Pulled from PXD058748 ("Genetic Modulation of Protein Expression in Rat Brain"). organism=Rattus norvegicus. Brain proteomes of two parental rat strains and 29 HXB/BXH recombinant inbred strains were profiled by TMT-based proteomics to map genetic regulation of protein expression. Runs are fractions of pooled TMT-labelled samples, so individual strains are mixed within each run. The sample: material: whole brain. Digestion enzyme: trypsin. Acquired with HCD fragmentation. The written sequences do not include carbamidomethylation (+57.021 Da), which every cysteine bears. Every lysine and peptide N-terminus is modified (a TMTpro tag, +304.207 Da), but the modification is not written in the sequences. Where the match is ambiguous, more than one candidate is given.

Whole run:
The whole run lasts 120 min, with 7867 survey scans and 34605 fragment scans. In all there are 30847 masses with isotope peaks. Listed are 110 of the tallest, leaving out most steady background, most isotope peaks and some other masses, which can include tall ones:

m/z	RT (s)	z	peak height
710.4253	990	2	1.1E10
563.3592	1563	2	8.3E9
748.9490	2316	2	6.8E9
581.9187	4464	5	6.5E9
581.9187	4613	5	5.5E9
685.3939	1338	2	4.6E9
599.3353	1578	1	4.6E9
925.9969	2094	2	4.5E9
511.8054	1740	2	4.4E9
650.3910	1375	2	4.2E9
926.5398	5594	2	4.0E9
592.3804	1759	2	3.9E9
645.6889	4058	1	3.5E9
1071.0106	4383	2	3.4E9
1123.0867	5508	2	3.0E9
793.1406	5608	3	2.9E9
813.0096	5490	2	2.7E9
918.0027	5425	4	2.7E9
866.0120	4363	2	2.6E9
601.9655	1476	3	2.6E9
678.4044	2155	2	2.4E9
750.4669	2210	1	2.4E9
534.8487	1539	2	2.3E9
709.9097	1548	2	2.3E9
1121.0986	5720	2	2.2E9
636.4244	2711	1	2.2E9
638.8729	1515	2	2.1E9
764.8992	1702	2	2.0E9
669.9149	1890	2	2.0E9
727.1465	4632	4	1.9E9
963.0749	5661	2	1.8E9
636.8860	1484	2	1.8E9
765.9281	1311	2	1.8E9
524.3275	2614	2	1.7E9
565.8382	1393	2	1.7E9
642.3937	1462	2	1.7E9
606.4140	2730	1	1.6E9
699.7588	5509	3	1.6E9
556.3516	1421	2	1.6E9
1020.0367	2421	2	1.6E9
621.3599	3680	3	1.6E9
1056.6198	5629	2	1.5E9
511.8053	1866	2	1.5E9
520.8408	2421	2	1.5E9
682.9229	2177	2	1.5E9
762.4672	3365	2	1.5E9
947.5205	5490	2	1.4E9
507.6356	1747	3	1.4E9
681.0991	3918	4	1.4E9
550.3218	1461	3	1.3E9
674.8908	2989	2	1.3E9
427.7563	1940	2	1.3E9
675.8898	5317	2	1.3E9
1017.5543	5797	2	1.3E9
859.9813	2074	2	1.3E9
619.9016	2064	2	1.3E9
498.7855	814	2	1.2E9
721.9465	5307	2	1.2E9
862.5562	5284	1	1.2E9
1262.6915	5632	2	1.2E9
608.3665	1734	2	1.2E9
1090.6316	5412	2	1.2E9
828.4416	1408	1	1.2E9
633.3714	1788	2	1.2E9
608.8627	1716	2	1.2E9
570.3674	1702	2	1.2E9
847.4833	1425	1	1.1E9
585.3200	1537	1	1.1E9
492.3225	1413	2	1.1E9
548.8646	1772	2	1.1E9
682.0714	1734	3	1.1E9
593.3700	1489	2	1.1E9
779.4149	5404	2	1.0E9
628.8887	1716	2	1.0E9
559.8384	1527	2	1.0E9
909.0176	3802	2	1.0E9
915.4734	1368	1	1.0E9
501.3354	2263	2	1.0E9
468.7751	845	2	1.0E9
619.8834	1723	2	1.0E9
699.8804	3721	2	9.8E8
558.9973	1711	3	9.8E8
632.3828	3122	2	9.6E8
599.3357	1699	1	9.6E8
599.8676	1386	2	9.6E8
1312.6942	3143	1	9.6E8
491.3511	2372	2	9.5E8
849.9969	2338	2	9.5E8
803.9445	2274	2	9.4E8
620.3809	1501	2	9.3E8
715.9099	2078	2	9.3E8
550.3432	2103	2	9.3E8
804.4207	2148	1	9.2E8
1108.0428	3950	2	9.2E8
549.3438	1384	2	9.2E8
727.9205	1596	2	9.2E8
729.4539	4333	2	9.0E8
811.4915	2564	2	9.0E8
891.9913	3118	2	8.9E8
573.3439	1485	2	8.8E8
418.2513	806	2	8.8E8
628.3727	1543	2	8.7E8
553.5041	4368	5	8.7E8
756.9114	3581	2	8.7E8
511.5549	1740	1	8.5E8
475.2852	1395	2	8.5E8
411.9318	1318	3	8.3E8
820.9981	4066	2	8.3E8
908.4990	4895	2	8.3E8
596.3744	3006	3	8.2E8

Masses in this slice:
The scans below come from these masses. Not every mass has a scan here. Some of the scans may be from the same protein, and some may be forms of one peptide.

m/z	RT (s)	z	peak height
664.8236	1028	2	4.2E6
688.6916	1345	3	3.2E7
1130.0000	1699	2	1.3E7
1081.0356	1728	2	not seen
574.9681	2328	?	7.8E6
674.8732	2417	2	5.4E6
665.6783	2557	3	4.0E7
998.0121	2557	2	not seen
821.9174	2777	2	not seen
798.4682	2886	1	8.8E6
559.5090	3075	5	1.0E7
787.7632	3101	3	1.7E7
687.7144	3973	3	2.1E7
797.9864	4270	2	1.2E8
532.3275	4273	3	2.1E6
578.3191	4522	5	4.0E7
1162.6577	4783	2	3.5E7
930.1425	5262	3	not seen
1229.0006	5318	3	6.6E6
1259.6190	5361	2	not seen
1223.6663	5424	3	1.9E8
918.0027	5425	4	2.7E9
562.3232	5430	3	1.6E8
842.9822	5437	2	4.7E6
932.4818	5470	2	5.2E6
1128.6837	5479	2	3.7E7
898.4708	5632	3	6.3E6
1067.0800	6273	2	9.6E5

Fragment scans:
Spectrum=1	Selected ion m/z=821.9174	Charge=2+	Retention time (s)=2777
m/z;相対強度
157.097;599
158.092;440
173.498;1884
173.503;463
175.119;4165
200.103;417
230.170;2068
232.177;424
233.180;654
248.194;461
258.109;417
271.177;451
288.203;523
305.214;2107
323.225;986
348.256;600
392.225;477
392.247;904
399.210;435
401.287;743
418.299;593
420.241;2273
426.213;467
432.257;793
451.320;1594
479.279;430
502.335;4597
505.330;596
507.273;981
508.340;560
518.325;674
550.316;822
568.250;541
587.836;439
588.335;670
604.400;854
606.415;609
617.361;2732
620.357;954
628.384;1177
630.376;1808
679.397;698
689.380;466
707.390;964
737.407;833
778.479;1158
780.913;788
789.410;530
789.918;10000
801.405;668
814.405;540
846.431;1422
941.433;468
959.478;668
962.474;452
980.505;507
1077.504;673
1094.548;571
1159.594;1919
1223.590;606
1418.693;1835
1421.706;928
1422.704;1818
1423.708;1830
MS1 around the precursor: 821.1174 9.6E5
Matched peaks:
- y1-NH3, 158.09
- y1, 175.12
- y2-NH3, 271.18
- y2, 288.20
- intact tag, 305.21
- a1, 392.25
- y3, 401.29
- b1, 420.24
- a2, 479.28
- y4, 502.34
- b2, 507.27
- y5, 617.36
- b3, 620.36
- a4, 679.40
- b4-H2O, 689.38
- b4, 707.39
- y7, 789.41
- parent-CH4SO^2+, 789.92
- y9-CH4SO, 959.48
- b7-CH4SO, 962.47
- b8-CH4SO, 1077.50
- y11-CH4SO, 1159.59
- y11, 1223.59
Call: DSLSM(ox)GDDTLLR, 0.99
Protein: Receptor-type tyrosine-protein phosphatase N2 (Ptprn2, Q63475)

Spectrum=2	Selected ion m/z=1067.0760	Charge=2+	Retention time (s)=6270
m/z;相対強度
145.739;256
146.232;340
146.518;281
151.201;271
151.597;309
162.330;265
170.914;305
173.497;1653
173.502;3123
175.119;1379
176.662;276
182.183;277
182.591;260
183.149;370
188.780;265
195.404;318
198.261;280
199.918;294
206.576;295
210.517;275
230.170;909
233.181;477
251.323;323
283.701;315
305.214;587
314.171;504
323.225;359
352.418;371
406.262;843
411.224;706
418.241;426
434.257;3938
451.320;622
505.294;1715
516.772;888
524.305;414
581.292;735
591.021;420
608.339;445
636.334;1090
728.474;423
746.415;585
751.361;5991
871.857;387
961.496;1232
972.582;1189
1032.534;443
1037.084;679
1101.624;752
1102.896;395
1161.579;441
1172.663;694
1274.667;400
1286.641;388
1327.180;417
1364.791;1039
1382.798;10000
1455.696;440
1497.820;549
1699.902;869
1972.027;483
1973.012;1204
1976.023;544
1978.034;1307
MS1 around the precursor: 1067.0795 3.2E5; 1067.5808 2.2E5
Matched peaks:
- y1, 175.12
- intact tag, 305.21
- IAE internal, 314.17
- a1, 406.26
- PIAE internal, 411.22
- y4, 418.24
- b1, 434.26
- b2, 505.29
- PIAEL internal, 524.31
- a3, 608.34
- b3, 636.33
- y7, 746.42
- b4, 751.36
- b6, 961.50
- y9, 972.58
- b7, 1032.53
- y10, 1101.62
- b8, 1161.58
- y11, 1172.66
- b9, 1274.67
- y13-H2O, 1364.79
- y13, 1382.80
- y14, 1497.82
- y16, 1699.90
Call: EAMDPIAELLSQLSGVR, 0.99
Protein: E3 ubiquitin-protein ligase KCMF1 (Kcmf1, A0A0G2JX46)

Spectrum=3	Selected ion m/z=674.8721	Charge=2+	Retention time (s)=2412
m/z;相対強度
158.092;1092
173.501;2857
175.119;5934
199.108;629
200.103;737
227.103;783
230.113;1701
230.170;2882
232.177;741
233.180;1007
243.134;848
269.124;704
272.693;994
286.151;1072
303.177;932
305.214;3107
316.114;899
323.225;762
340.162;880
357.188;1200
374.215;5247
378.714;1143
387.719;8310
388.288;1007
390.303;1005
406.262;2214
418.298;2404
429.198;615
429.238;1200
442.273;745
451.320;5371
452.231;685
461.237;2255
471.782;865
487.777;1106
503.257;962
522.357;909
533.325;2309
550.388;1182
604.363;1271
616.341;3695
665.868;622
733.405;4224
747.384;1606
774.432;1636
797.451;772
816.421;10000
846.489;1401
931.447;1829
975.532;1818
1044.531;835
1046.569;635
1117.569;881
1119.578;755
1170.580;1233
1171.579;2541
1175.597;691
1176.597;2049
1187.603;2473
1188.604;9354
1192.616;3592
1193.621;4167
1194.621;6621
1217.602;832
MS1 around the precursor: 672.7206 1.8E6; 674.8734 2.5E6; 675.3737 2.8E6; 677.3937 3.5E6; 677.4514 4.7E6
Matched peaks:
- y1-NH3, 158.09
- y1, 175.12
- y2-NH3, 286.15
- y2, 303.18
- intact tag, 305.21
- DAE internal, 316.11
- y3-NH3, 357.19
- y3, 374.22
- a1, 390.30
- b1, 418.30
- DAEL internal, 429.20
- y4, 503.26
- b2, 533.33
- b3, 604.36
- y5, 616.34
- parent-H2O^2+, 665.87
- b4, 733.41
- y7, 816.42
- b5, 846.49
- y8, 931.45
- b6, 975.53
- b7, 1046.57
Call: LDAELEAQR, 0.99
Protein: Synemin (Synm, G3V9G5)

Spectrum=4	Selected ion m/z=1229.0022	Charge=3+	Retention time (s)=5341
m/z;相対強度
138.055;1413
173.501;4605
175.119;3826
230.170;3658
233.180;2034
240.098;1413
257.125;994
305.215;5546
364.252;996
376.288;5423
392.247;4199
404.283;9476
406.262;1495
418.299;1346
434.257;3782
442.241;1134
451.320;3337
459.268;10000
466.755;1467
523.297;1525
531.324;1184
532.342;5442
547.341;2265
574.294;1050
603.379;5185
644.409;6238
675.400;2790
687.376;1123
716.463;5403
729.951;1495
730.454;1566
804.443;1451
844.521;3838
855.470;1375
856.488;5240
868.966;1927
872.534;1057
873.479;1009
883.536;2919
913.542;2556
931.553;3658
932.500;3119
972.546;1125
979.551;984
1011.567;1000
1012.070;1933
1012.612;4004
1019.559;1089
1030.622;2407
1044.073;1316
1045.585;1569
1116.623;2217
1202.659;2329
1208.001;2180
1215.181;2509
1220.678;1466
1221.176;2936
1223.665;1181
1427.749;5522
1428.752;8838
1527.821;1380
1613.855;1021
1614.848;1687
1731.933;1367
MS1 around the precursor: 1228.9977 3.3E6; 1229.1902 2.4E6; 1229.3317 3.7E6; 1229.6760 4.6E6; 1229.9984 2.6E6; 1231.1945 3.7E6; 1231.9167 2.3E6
Matched peaks:
- y1, 175.12
- intact tag, 305.22
- a1, 406.26
- b1, 434.26
- y5, 531.32
- b2, 547.34
- y6, 644.41
- b3, 675.40
- y11^2+, 729.95
- y11^2+ iso1, 730.45
- b4, 804.44
- y8, 856.49
- b12^2+, 868.97
- b5, 932.50
- b6, 1045.59
- b7, 1116.62
Call: ELQEQLAQQQVHVEM(ox)DVAKPDLTAALR, 0.99
Protein: Glial fibrillary acidic protein (Gfap, P47819)

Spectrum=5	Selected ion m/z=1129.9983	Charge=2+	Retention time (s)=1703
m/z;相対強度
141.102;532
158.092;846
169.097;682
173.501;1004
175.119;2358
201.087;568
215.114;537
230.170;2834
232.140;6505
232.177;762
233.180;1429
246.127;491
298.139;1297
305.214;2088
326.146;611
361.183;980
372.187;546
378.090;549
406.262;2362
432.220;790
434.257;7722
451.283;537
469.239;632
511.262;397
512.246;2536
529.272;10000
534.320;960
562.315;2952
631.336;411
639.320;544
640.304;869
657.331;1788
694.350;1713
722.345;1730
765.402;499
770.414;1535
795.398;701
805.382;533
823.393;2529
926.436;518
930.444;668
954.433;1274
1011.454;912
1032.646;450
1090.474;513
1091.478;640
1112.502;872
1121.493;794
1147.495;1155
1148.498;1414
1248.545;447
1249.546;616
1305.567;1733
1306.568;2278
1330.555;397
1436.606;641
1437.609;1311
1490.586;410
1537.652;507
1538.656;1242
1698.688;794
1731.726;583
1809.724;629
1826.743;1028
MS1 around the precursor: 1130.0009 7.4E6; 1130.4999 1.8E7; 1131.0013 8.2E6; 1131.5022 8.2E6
Matched peaks:
- PA-CO internal, 141.10
- y1-NH3, 158.09
- PA internal, 169.10
- y1, 175.12
- AE internal, 201.09
- y2-NH3, 215.11
- y2, 232.14
- PAE internal, 298.14
- intact tag, 305.21
- y3, 361.18
- GCC internal, 378.09
- a1, 406.26
- y4, 432.22
- b1, 434.26
- y5-H2O, 511.26
- y5-NH3, 512.25
- y5, 529.27
- a2, 534.32
- b2, 562.32
- y6-H2O, 639.32
- y6-NH3, 640.30
- y6, 657.33
- a3, 694.35
- b3, 722.35
- y7, 770.41
- a4, 795.40
- b4-H2O, 805.38
- b4, 823.39
- a5, 926.44
- y8, 930.44
- b5, 954.43
- b6, 1011.45
- y9, 1090.47
- y9 iso1, 1091.48
- b7, 1112.50
- parent-NH3^2+, 1121.49
- y10, 1147.50
- y10 iso1, 1148.50
- y11, 1248.55
- y11 iso1, 1249.55
- y12, 1305.57
- y12 iso1, 1306.57
- y13, 1436.61
- y14, 1537.65
Call: EQCTMGTGCCLQPAEGR, 0.99
Protein: Tenascin (Tnc, A0A8I6ARC1)

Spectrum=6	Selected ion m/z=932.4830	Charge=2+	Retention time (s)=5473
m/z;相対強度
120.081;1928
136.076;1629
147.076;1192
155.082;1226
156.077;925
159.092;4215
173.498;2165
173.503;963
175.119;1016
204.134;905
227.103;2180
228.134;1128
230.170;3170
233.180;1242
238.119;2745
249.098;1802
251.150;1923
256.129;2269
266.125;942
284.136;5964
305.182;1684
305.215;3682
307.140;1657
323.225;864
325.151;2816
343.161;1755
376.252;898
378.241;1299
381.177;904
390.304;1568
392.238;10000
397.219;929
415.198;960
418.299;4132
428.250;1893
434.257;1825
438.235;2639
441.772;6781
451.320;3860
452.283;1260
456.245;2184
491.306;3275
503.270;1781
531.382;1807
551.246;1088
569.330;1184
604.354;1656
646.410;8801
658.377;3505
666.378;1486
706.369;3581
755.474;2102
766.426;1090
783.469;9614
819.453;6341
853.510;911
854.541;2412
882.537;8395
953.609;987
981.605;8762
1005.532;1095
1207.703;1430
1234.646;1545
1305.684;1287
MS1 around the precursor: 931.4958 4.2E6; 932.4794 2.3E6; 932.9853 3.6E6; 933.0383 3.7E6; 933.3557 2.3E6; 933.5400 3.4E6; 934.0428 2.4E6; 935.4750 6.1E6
Matched peaks:
- Imm-Y, 136.08
- y1, 147.08
- Imm-W, 159.09
- y2-H2O, 266.13
- y2, 284.14
- intact tag, 305.22
- y3, 397.22
- b1, 434.26
- b4, 706.37
- b5, 819.45
- b6, 1005.53
Call: ESGQLWLDAYLHQ, 0.99
Protein: Acyl-CoA (8-3)-desaturase (Fads1, Q920R3)

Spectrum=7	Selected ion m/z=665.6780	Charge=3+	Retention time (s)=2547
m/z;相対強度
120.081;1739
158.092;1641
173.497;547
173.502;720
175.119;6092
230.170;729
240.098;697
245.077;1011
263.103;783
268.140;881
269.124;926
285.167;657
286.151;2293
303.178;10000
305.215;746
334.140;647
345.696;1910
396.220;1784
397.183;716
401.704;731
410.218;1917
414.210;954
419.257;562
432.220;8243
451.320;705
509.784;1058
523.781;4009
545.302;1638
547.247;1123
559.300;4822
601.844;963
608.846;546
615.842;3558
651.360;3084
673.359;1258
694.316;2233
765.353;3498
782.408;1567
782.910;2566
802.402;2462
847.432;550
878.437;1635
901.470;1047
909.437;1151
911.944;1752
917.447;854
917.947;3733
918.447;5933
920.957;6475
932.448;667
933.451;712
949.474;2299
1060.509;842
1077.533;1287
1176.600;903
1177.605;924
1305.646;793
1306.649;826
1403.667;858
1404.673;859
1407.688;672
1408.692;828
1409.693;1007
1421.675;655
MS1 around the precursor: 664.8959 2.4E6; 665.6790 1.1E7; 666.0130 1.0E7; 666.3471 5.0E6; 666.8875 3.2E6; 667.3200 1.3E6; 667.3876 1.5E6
Matched peaks:
- Imm-F, 120.08
- y1-NH3, 158.09
- y1, 175.12
- DE internal, 245.08
- FD internal, 263.10
- y2-H2O, 285.17
- y2-NH3, 286.15
- y2, 303.18
- intact tag, 305.22
- AFD internal, 334.14
- b3^2+, 345.70
- b4-NH3^2+, 401.70
- b4^2+, 410.22
- y3-H2O, 414.21
- b1, 419.26
- y3, 432.22
- b6^2+, 523.78
- y4, 547.25
- b7^2+, 559.30
- b8^2+, 615.84
- b9^2+, 651.36
- b3-NH3, 673.36
- y5, 694.32
- y6, 765.35
- b11^2+, 782.41
- b11^2+ iso1, 782.91
- b4-NH3, 802.40
- y7, 878.44
- b5-NH3, 901.47
- y8-NH3, 932.45
- y8-NH3 iso1, 933.45
- y8, 949.47
- y9-NH3, 1060.51
- y9, 1077.53
- y10, 1176.60
- y10 iso1, 1177.61
- y11, 1305.65
- y11 iso1, 1306.65
Call: NRDEVQALAFDEQR, 0.99
Protein: Complement C1q tumor necrosis factor-related protein 4 (C1qtnf4, A6HN85)

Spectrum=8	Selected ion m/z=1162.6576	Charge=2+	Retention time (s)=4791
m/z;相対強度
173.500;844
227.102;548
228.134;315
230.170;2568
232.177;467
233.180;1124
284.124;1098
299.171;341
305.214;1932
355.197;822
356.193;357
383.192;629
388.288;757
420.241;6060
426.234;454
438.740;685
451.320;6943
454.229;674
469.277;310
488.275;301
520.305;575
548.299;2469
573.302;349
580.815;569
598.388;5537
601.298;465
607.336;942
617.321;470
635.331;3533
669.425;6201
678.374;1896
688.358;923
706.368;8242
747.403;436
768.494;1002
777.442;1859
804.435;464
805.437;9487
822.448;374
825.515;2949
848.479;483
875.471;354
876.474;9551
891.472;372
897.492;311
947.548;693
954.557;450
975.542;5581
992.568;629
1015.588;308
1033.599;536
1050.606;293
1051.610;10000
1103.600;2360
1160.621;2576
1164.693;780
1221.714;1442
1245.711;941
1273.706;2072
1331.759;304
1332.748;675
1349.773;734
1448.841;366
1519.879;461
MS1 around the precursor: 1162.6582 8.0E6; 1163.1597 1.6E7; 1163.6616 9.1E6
Matched peaks:
- PE internal, 227.10
- VQ internal, 228.13
- PEG internal, 284.12
- AVQ internal, 299.17
- intact tag, 305.21
- AVQG internal, 356.19
- PEGV internal, 383.19
- b1, 420.24
- y1, 451.32
- PEGVA internal, 454.23
- a2, 520.31
- b2, 548.30
- y2, 598.39
- PEGVAF internal, 601.30
- a3, 607.34
- b3-H2O, 617.32
- b3, 635.33
- y3, 669.43
- a4, 678.37
- b4-H2O, 688.36
- b4, 706.37
- y4, 768.49
- a5, 777.44
- b5, 805.44
- y5, 825.52
- a6, 848.48
- b6, 876.47
- a7, 947.55
- y6, 954.56
- b7, 975.54
- y7-H2O, 1033.60
- y7, 1051.61
- b8, 1103.60
- b9, 1160.62
- y8, 1164.69
- y9, 1221.71
- a10, 1245.71
- b10, 1273.71
- y10-H2O, 1331.76
- y10-NH3, 1332.75
- y10, 1349.77
- y11, 1448.84
- y12, 1519.88
Call: DQSAVAVQGLPEGVAFK, 0.99
Protein: General transcription factor II-I (Gtf2i, Q5U2Y1)

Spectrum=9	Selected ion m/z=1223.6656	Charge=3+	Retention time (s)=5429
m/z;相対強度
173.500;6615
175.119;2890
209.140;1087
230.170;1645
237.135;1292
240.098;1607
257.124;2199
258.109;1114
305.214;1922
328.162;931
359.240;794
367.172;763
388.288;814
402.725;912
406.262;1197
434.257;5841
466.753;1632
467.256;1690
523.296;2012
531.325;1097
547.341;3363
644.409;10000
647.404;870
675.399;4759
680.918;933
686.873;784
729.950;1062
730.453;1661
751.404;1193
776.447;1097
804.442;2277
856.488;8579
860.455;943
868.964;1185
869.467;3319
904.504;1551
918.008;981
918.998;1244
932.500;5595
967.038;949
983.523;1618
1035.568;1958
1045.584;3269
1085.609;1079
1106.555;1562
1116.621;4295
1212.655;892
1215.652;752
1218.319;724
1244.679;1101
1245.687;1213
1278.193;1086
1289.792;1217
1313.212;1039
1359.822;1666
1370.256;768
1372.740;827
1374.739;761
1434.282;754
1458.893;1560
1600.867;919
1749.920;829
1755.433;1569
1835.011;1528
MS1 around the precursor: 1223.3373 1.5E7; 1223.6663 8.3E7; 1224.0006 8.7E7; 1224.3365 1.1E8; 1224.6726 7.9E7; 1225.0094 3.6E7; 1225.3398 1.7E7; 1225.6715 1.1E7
Relative to scan 4, the neutral mass is about 16.01 Da lighter. The peaks in common include scan 4's b6, b7, b12^2+, y1, y5, y6, y8 and y11^2+.
Matched peaks:
- y1, 175.12
- VH-CO internal, 209.14
- VH internal, 237.14
- QE-H2O internal, 240.10
- QQ internal, 257.12
- QE internal, 258.11
- intact tag, 305.21
- AQQ internal, 328.16
- y3, 359.24
- a1, 406.26
- b1, 434.26
- y5, 531.33
- b2, 547.34
- y6, 644.41
- a3, 647.40
- b3, 675.40
- y11^2+, 729.95
- y11^2+ iso1, 730.45
- a4, 776.45
- b4, 804.44
- y8, 856.49
- b12-NH3^2+, 860.46
- b12^2+, 868.96
- a5, 904.50
- b5, 932.50
- y15^2+, 967.04
- y16^2+, 1035.57
- b6, 1045.58
- b7, 1116.62
- b8, 1244.68
- b8 iso1, 1245.69
- y10, 1359.82
- b9, 1372.74
- y11, 1458.89
Call: ELQEQLAQQQVHVEMDVAKPDLTAALR, 0.99
Protein: Glial fibrillary acidic protein (Gfap, P47819)

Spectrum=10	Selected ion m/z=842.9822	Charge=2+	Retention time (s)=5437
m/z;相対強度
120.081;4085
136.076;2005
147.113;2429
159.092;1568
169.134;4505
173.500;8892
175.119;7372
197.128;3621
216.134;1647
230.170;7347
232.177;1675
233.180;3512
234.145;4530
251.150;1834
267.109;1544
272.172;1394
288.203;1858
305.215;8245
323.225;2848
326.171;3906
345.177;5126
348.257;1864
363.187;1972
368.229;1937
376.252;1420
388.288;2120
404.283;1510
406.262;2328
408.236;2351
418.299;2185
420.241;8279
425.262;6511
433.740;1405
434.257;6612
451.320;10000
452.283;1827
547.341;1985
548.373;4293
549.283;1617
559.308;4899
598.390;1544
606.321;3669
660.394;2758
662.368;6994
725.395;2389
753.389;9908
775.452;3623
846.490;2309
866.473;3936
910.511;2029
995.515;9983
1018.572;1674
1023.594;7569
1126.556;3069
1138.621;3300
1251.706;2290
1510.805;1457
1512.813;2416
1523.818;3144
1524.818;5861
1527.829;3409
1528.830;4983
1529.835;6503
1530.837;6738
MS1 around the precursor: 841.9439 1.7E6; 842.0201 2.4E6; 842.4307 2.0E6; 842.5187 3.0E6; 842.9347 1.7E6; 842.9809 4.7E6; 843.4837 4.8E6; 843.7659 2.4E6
Matched peaks:
- y1, 175.12
- y2, 288.20
- intact tag, 305.22
- a1, 406.26
- y3-NH3, 408.24
- y7^2+, 420.24
- y3, 425.26
- b1, 434.26
- b2, 547.34
- b3, 662.37
- b4, 775.45
- b5, 846.49
- y8, 910.51
- b7, 1018.57
- y9, 1023.59
- y10, 1138.62
- y11, 1251.71
Call: EIDIAATLEHLR, 0.99
Protein: Receptor-type tyrosine-protein phosphatase N2 (Ptprn2, Q63475)

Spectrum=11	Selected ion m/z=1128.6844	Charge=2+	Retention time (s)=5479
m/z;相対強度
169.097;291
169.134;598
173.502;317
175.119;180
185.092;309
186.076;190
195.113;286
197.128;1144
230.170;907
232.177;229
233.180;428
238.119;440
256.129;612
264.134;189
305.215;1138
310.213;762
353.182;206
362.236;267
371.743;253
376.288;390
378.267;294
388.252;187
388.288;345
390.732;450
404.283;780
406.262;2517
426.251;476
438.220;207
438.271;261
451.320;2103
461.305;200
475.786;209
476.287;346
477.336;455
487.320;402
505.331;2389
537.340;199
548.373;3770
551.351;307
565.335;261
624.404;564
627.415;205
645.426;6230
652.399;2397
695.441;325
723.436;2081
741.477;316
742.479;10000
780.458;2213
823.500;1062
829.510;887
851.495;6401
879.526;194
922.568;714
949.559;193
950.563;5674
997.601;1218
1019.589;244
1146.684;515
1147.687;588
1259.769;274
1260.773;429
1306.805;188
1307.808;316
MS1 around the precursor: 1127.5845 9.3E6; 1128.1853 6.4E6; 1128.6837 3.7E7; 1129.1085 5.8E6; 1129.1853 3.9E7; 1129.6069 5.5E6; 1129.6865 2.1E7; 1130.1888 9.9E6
Matched peaks:
- PA internal, 169.10
- VP-CO internal, 169.13
- SP internal, 185.09
- PP internal, 195.11
- VP internal, 197.13
- PAS-H2O internal, 238.12
- PAS internal, 256.13
- intact tag, 305.22
- PVL internal, 310.21
- PASP internal, 353.18
- a1, 378.27
- b1, 406.26
- y1, 451.32
- a2, 477.34
- b2-H2O, 487.32
- b2, 505.33
- y2, 548.37
- PVLPAS internal, 565.34
- a3, 624.40
- y3-H2O, 627.42
- y3, 645.43
- b3, 652.40
- a4, 695.44
- b4, 723.44
- y4, 742.48
- b5, 780.46
- a6, 823.50
- y5, 829.51
- b6, 851.50
- a7, 922.57
- b7, 950.56
- y7, 997.60
- b9, 1146.68
- b9 iso1, 1147.69
- b10, 1259.77
- y10, 1306.81
Call: TVFAGAVPVLPASPPPK, 0.99
Protein: Epidermal growth factor receptor substrate 15-like 1 (Eps15l1, A0A8I6A726)

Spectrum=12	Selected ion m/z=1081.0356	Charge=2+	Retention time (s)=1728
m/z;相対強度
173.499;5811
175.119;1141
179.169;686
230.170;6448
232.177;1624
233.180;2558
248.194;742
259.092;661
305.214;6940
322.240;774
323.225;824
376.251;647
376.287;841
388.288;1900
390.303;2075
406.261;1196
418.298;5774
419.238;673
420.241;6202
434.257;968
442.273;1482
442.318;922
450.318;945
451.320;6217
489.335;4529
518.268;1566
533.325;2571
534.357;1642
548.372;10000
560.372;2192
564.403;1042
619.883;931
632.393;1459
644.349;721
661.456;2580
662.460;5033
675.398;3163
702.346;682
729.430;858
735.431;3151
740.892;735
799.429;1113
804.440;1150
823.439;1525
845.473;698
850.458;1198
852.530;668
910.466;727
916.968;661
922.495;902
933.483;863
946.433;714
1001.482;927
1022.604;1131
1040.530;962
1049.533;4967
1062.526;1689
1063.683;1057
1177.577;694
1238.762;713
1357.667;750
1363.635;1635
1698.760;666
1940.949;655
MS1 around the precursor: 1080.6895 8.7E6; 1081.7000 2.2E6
Matched peaks:
- intact tag, 305.21
- a1, 390.30
- b1, 418.30
- y1, 451.32
- b2, 489.34
- y2-CH4SO, 534.36
- b3, 560.37
- b4, 675.40
- y4-CH4SO, 735.43
- y4, 799.43
- b5, 804.44
- y5-CH4SO, 850.46
- b6, 933.48
- b7, 1062.53
Call: LAADEEENADSNM(ox)K, 0.99
Protein: Transferrin receptor protein 1 (Tfrc, Q99376)

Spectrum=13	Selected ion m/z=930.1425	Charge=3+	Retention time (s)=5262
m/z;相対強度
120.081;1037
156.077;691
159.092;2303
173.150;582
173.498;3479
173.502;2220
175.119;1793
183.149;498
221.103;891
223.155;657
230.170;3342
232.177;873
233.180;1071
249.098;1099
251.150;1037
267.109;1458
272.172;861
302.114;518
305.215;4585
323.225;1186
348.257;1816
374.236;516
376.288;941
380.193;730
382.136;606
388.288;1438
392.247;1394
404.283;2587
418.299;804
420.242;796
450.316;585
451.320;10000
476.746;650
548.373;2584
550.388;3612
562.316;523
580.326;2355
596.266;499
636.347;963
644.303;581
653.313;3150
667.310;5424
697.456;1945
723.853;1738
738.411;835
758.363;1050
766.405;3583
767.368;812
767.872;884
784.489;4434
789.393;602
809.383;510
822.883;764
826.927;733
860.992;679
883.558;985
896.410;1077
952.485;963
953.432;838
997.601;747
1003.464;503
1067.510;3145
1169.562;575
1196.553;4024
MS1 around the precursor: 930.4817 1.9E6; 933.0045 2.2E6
Matched peaks:
- Imm-F, 120.08
- Imm-W, 159.09
- HL-CO internal, 223.16
- EH-H2O internal, 249.10
- HL internal, 251.15
- EH internal, 267.11
- WD internal, 302.11
- intact tag, 305.22
- EHL internal, 380.19
- DEH internal, 382.14
- b1, 392.25
- y1, 451.32
- y2, 550.39
- b3-H2O, 562.32
- b3, 580.33
- b8^2+, 667.31
- y3, 697.46
- b9^2+, 723.85
- a4, 738.41
- b10-H2O^2+, 758.36
- b4, 766.41
- b10^2+, 767.37
- b10^2+ iso1, 767.87
- y4, 784.49
- b11-H2O^2+, 822.88
- y5, 883.56
- b12^2+, 896.41
- b5, 952.49
- b13^2+, 953.43
- y6, 997.60
- b6, 1067.51
- b7, 1196.55
Call: SSTWWDEHLSEENVSFVK, 0.99
Protein: Large ribosomal subunit protein uL3m (Mrpl3, P18665)

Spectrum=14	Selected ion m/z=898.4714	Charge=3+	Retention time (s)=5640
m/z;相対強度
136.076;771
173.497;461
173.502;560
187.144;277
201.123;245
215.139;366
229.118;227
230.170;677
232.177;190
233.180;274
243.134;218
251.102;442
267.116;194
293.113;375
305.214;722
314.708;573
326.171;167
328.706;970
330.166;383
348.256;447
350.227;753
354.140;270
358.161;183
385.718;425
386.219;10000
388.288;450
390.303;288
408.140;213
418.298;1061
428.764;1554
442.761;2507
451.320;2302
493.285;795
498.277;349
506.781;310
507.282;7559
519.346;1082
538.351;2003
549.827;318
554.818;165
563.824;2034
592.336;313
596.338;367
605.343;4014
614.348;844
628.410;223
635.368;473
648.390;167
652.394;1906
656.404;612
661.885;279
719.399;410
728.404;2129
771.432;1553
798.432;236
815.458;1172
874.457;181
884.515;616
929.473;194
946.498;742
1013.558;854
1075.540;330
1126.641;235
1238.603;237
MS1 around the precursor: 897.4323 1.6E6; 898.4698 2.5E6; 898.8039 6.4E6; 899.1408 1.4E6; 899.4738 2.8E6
Matched peaks:
- Imm-Y, 136.08
- LT-CO internal, 187.14
- DI-CO internal, 201.12
- LT internal, 215.14
- DI internal, 229.12
- IE internal, 243.13
- YE internal, 293.11
- intact tag, 305.21
- b3^2+, 328.71
- TLD internal, 330.17
- THD internal, 354.14
- DIE internal, 358.16
- b4^2+, 386.22
- a1, 390.30
- DYE internal, 408.14
- b1, 418.30
- b5^2+, 442.76
- y1, 451.32
- b6-H2O^2+, 498.28
- b6^2+, 507.28
- b2, 519.35
- y2, 538.35
- b7-H2O^2+, 554.82
- b7^2+, 563.82
- b8-H2O^2+, 605.34
- b8^2+, 614.35
- a3, 628.41
- y3-NH3, 635.37
- y3, 652.39
- b3, 656.40
- b9-H2O^2+, 661.89
- b10-H2O^2+, 719.40
- b10^2+, 728.40
- b4, 771.43
- y4-NH3, 798.43
- y4, 815.46
- b12^2+, 874.46
- b5, 884.52
- y5-NH3, 929.47
- y5, 946.50
- b6, 1013.56
- y6, 1075.54
- b7, 1126.64
- y7, 1238.60
Call: LTHDIELTLDYEMYNSK, 0.99
Protein: Transferrin receptor protein 1 (Tfrc, Q99376)

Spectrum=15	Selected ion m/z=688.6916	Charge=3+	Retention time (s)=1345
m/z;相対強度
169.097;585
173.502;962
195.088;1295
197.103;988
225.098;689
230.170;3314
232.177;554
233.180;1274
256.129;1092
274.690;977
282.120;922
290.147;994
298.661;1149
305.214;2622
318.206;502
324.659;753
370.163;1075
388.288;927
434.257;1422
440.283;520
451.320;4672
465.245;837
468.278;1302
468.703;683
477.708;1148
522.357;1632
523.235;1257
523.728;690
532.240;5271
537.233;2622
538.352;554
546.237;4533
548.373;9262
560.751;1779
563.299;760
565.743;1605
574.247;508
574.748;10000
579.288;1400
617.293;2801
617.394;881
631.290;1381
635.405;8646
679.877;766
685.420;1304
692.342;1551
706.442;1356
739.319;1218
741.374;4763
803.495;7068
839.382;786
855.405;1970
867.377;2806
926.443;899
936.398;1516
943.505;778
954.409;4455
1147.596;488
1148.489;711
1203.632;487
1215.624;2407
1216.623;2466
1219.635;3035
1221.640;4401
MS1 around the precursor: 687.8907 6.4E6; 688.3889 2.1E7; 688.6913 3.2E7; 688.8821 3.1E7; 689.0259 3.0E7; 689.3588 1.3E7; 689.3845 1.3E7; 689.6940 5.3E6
Matched peaks:
- PA internal, 169.10
- HG internal, 195.09
- SH-CO internal, 197.10
- SH internal, 225.10
- PAS internal, 256.13
- y2^2+, 274.69
- SHG internal, 282.12
- intact tag, 305.21
- y3^2+, 318.21
- y1, 451.32
- b1, 465.25
- b6-H2O^2+, 537.23
- b6^2+, 546.24
- y2, 548.37
- b7-H2O^2+, 565.74
- b7^2+, 574.75
- b2, 579.29
- y3-H2O, 617.39
- b8^2+, 631.29
- y3, 635.41
- y4, 706.44
- b3, 739.32
- y5, 803.50
- a4, 839.38
- b4, 867.38
- b5-H2O, 936.40
- b5, 954.41
- b7, 1148.49
Call: CNCQSHGIPASPK, 0.99
Protein: Integrin beta-1 (Itgb1, P49134)

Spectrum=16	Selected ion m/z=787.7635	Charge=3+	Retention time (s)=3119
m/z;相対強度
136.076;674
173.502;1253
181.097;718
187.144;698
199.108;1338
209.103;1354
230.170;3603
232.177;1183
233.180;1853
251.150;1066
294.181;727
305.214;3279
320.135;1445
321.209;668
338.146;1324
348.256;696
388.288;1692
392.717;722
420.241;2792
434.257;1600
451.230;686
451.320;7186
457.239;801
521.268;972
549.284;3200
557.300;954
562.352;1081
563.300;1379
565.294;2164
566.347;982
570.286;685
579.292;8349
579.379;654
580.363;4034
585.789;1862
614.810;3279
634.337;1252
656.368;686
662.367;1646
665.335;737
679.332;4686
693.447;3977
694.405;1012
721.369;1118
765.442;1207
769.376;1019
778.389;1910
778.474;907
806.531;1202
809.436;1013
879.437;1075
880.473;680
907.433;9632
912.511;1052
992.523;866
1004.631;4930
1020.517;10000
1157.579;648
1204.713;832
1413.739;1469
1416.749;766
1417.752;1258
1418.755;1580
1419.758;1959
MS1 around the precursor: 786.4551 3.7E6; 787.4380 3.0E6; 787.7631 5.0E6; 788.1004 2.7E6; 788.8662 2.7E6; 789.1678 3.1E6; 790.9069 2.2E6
Matched peaks:
- PT-H2O internal, 181.10
- PT internal, 199.11
- HA internal, 209.10
- LH internal, 251.15
- intact tag, 305.21
- HAE-H2O internal, 320.14
- HAE internal, 338.15
- b1, 434.26
- ELHA internal, 451.23
- y1, 451.32
- y2-H2O, 562.35
- b2, 563.30
- b8-H2O^2+, 570.29
- b8^2+, 579.29
- y2, 580.36
- b9^2+, 614.81
- b3, 634.34
- b10^2+, 679.33
- y3, 693.45
- b4, 721.37
- b12-H2O^2+, 769.38
- b5, 778.39
- y4, 806.53
- a6, 879.44
- b6, 907.43
- a7, 992.52
- y6, 1004.63
- b7, 1020.52
- b8, 1157.58
- y8, 1204.71
Call: EEASGELHAEPTIIEK, 0.99
Protein: Synemin (Synm, G3V9G5)

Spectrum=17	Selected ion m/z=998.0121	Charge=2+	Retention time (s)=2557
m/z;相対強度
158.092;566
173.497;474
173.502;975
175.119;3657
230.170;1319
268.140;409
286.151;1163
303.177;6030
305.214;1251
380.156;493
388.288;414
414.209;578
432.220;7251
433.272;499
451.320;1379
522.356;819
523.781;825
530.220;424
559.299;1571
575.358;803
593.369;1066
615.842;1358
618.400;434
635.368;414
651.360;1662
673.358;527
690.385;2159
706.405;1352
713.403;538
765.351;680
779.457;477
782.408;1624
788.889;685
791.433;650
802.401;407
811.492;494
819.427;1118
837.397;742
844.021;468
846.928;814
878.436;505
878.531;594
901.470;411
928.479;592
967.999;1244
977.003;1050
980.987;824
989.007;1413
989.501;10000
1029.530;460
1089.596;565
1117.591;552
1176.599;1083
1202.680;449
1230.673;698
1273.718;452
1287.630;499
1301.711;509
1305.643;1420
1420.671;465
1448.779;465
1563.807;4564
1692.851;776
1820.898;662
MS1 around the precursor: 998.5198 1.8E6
The same neutral mass as scan 7, in a different charge state and at about the same time. Recurring here: that scan's b11^2+, y1, y2, y3, y6, y7, y10 and y11.
Matched peaks:
- y1-NH3, 158.09
- y1, 175.12
- y2-NH3, 286.15
- y2, 303.18
- intact tag, 305.21
- y3-H2O, 414.21
- y3, 432.22
- y4-NH3, 530.22
- b7^2+, 559.30
- b2, 575.36
- b8^2+, 615.84
- b9^2+, 651.36
- b3-NH3, 673.36
- b3, 690.39
- y6, 765.35
- b11^2+, 782.41
- y13^2+, 788.89
- a4, 791.43
- b4-NH3, 802.40
- b4, 819.43
- b12^2+, 846.93
- y7, 878.44
- b5-NH3, 901.47
- parent-H2O^2+, 989.01
- parent-NH3^2+, 989.50
- b6-NH3, 1029.53
- a7, 1089.60
- b7, 1117.59
- y10, 1176.60
- a8, 1202.68
- b8, 1230.67
- a9, 1273.72
- y11-H2O, 1287.63
- b9, 1301.71
- y11, 1305.64
- y12, 1420.67
- b10, 1448.78
- b11, 1563.81
- b12, 1692.85
- b13, 1820.90
Call: NRDEVQALAFDEQR, 0.99
Protein: Complement C1q tumor necrosis factor-related protein 4 (C1qtnf4, A6HN85)

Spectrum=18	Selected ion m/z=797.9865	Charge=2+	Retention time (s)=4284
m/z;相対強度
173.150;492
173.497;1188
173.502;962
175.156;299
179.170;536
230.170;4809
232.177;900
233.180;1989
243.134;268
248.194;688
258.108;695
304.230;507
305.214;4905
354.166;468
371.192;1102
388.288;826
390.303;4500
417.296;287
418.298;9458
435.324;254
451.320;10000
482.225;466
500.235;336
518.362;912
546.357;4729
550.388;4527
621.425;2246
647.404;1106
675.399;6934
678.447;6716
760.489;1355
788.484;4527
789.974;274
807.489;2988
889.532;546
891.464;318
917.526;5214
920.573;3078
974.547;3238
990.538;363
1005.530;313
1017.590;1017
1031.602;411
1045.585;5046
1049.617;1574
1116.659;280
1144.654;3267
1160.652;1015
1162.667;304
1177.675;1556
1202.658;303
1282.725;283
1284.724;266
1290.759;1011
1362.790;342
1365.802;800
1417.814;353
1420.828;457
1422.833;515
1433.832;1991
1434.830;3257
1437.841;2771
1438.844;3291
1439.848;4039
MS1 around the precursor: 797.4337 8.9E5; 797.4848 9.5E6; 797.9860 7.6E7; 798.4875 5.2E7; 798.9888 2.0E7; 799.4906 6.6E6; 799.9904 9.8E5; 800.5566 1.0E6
Matched peaks:
- EL internal, 243.13
- QE internal, 258.11
- intact tag, 305.21
- QEL internal, 371.19
- a1, 390.30
- b1, 418.30
- y1, 451.32
- QELE internal, 500.24
- a2, 518.36
- b2, 546.36
- y2, 550.39
- y3, 621.43
- a3, 647.40
- b3, 675.40
- y4, 678.45
- a4, 760.49
- b4, 788.48
- y5, 807.49
- a5, 889.53
- b5, 917.53
- y6, 920.57
- b6, 974.55
- a7, 1017.59
- y7-H2O, 1031.60
- b7, 1045.59
- y7, 1049.62
- a8, 1116.66
- b8, 1144.65
- y8-NH3, 1160.65
- y8, 1177.68
Call: LQELEGAVK, 0.99
Protein: Myosin-10 (Myh10, Q9JLT0)

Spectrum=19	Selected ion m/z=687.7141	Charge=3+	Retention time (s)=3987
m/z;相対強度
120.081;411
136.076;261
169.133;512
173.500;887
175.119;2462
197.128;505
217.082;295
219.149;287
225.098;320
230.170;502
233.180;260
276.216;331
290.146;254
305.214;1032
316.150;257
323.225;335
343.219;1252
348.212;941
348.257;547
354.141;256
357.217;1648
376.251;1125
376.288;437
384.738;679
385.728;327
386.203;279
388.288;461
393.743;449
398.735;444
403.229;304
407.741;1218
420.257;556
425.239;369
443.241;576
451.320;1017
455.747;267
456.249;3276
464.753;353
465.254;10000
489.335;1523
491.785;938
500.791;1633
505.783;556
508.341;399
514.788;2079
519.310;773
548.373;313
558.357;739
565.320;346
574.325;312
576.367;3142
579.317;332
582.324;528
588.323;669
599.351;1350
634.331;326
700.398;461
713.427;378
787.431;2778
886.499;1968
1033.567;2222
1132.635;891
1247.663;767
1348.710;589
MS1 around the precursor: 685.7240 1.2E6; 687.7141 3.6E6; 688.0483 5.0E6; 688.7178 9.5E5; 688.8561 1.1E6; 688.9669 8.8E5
Matched peaks:
- Imm-F, 120.08
- PV-CO internal, 169.13
- y1, 175.12
- PV internal, 197.13
- TD internal, 217.08
- SH internal, 225.10
- y2, 290.15
- intact tag, 305.21
- TDV internal, 316.15
- b4-H2O^2+, 348.21
- a1, 348.26
- HTD internal, 354.14
- b4^2+, 357.22
- b1, 376.25
- y3-NH3, 386.20
- b5-H2O^2+, 398.74
- y3, 403.23
- b5^2+, 407.74
- PVLD internal, 425.24
- b6-H2O^2+, 456.25
- b6^2+, 465.25
- b2, 489.34
- b7-H2O^2+, 505.78
- b7^2+, 514.79
- a3, 548.37
- b3-H2O, 558.36
- b3, 576.37
- b8-H2O^2+, 579.32
- y5-NH3, 582.32
- b8^2+, 588.32
- y5, 599.35
- y6, 700.40
- b4, 713.43
- y7, 787.43
- y8, 886.50
- y9, 1033.57
- y10, 1132.64
- y11, 1247.66
- y12, 1348.71
Call: AISHTDVFVSTPVLDR, 0.99
Protein: Shisa family member 6 (Shisa6, A0A8I6AEE6)

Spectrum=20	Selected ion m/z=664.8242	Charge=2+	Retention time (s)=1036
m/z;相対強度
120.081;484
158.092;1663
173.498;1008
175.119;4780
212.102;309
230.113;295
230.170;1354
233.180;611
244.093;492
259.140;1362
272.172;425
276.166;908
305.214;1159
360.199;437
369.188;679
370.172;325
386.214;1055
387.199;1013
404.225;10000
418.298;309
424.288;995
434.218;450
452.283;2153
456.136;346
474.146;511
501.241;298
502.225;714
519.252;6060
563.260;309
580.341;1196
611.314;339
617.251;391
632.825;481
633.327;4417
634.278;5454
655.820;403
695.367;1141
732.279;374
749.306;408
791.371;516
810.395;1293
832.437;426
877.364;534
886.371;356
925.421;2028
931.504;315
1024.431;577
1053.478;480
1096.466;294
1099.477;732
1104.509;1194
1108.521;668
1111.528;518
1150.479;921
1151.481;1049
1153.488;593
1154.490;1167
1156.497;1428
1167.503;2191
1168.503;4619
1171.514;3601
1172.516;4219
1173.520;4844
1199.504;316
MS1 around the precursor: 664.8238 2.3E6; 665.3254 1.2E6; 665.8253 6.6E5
Matched peaks:
- Imm-F, 120.08
- y1-NH3, 158.09
- y1, 175.12
- QT-H2O internal, 212.10
- QT internal, 230.11
- QD internal, 244.09
- y2-NH3, 259.14
- y2, 276.17
- intact tag, 305.21
- y3-H2O, 386.21
- y3-NH3, 387.20
- y3, 404.23
- a1, 424.29
- b1, 452.28
- QDDD internal, 474.15
- y4-H2O, 501.24
- y4-NH3, 502.23
- y4, 519.25
- b2, 580.34
- y5-NH3, 617.25
- y5, 634.28
- parent-H2O^2+, 655.82
- b3, 695.37
- y6-NH3, 732.28
- y6, 749.31
- b4, 810.40
- y7, 877.36
- b5, 925.42
- b6, 1053.48
Call: FQDDDQTR, 0.99
Protein: DnaJ homolog subfamily C member 11 (Dnajc11, A6IUF7)

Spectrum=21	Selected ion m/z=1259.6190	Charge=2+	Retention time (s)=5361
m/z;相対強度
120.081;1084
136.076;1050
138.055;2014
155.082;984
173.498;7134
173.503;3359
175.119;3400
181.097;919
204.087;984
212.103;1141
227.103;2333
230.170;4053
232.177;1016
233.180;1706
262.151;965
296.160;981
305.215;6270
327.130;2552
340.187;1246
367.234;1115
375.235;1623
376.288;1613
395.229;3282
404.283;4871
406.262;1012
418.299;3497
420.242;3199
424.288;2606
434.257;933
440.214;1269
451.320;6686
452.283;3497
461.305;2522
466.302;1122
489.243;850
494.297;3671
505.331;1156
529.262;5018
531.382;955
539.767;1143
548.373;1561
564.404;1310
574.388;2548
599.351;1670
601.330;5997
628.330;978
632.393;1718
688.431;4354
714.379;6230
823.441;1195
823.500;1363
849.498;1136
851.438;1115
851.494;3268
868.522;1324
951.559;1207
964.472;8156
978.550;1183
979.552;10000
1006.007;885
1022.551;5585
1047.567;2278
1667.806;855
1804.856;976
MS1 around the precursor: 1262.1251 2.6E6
Matched peaks:
- Imm-F, 120.08
- Imm-Y, 136.08
- y1, 175.12
- y2, 262.15
- intact tag, 305.22
- PEI internal, 340.19
- y3, 375.24
- a1, 424.29
- b1, 452.28
- b2, 599.35
- y5, 601.33
- b3, 714.38
- a4, 823.44
- b4, 851.44
- y8, 964.47
- y15, 1667.81
- y16, 1804.86
Call: FFDHSGTLVMDAYEPEISR, 0.99
Protein: Signal peptidase complex subunit 2 (Spcs2, D3ZD11)

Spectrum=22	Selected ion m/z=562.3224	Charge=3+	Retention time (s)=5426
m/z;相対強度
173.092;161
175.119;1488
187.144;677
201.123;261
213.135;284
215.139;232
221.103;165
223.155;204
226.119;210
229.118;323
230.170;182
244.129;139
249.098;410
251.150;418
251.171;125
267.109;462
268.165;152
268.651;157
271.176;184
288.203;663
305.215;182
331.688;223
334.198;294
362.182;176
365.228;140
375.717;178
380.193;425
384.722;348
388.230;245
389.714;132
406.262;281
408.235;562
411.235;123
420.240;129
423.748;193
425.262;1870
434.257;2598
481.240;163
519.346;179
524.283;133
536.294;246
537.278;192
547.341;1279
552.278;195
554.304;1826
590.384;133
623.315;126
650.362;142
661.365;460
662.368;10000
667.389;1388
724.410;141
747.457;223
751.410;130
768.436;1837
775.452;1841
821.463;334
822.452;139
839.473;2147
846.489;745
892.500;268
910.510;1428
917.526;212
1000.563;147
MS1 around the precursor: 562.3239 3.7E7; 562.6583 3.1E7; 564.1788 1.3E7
Same neutral mass as scan 10, in a different charge state and at about the same time. Shared peaks include scan 10's b3, b4, b5, y1, y2, y3, y7^2+ and y8.
Matched peaks:
- AT internal, 173.09
- y1, 175.12
- TL-CO internal, 187.14
- ID-CO internal, 201.12
- y3^2+, 213.14
- TL internal, 215.14
- HL-CO internal, 223.16
- AAT-H2O internal, 226.12
- ID internal, 229.12
- AAT internal, 244.13
- EH-H2O internal, 249.10
- HL internal, 251.15
- EH internal, 267.11
- y4-H2O^2+, 268.65
- y2-NH3, 271.18
- y2, 288.20
- intact tag, 305.22
- y5^2+, 334.20
- LEH-H2O internal, 362.18
- y6-H2O^2+, 375.72
- LEH internal, 380.19
- y6^2+, 384.72
- a1, 406.26
- y3-NH3, 408.24
- y7-H2O^2+, 411.24
- y7^2+, 420.24
- y3, 425.26
- b1, 434.26
- TLEH internal, 481.24
- a2, 519.35
- y4-H2O, 536.29
- y4-NH3, 537.28
- b2, 547.34
- y4, 554.30
- y5-NH3, 650.36
- b3, 662.37
- y5, 667.39
- a4, 747.46
- y6-NH3, 751.41
- y6, 768.44
- b4, 775.45
- y7-H2O, 821.46
- y7-NH3, 822.45
- y7, 839.47
- b5, 846.49
- y8-H2O, 892.50
- y8, 910.51
- b6, 917.53
- b7-H2O, 1000.56
Call: EIDIAATLEHLR, 0.99
Protein: Receptor-type tyrosine-protein phosphatase N2 (Ptprn2, Q63475)

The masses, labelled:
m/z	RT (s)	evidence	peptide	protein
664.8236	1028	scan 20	FQDDDQTR	Dnajc11
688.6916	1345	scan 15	CNCQSHGIPASPK	Itgb1
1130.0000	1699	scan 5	EQCTMGTGCCLQPAEGR	Tnc
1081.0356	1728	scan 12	LAADEEENADSNM(ox)K	Tfrc
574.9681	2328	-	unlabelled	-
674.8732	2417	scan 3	LDAELEAQR	Synm
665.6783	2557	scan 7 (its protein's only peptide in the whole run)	NRDEVQALAFDEQR	C1qtnf4 (rests on one peptide)
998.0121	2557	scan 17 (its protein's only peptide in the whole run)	NRDEVQALAFDEQR	C1qtnf4 (rests on one peptide)
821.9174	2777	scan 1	DSLSM(ox)GDDTLLR	Ptprn2
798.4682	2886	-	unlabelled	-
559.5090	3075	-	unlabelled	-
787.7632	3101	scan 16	EEASGELHAEPTIIEK	Synm
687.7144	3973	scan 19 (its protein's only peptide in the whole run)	AISHTDVFVSTPVLDR	Shisa6 (rests on one peptide)
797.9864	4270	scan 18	LQELEGAVK	Myh10
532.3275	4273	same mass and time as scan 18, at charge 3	LQELEGAVK	Myh10
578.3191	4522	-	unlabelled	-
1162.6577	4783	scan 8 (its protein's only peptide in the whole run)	DQSAVAVQGLPEGVAFK	Gtf2i (rests on one peptide)
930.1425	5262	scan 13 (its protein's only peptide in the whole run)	SSTWWDEHLSEENVSFVK	Mrpl3 (rests on one peptide)
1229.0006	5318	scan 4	ELQEQLAQQQVHVEM(ox)DVAKPDLTAALR	Gfap
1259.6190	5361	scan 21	FFDHSGTLVMDAYEPEISR	Spcs2
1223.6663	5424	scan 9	ELQEQLAQQQVHVEMDVAKPDLTAALR	Gfap
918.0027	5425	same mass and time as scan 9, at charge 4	ELQEQLAQQQVHVEMDVAKPDLTAALR	Gfap
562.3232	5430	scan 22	EIDIAATLEHLR	Ptprn2
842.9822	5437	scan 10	EIDIAATLEHLR	Ptprn2
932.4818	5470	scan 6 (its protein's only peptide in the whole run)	ESGQLWLDAYLHQ	Fads1 (rests on one peptide)
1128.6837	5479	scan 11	TVFAGAVPVLPASPPPK	Eps15l1
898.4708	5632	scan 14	LTHDIELTLDYEMYNSK	Tfrc
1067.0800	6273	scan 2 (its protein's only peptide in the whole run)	EAMDPIAELLSQLSGVR	Kcmf1 (rests on one peptide)

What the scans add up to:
- Scans 1, 10 and 22: 2 peptides of Receptor-type tyrosine-protein phosphatase N2 (Ptprn2, Q63475). These scans cover residues 290-301 and 960-971 of its 1004 residues.
- Scans 3 and 16: 2 peptides of Synemin (Synm, G3V9G5). These scans cover residues 109-117 and 908-923 of its 1557 residues.
- Scans 12 and 14: 2 peptides of Transferrin receptor protein 1 (Tfrc, Q99376). These scans cover residues 40-53 and 602-618 of its 761 residues.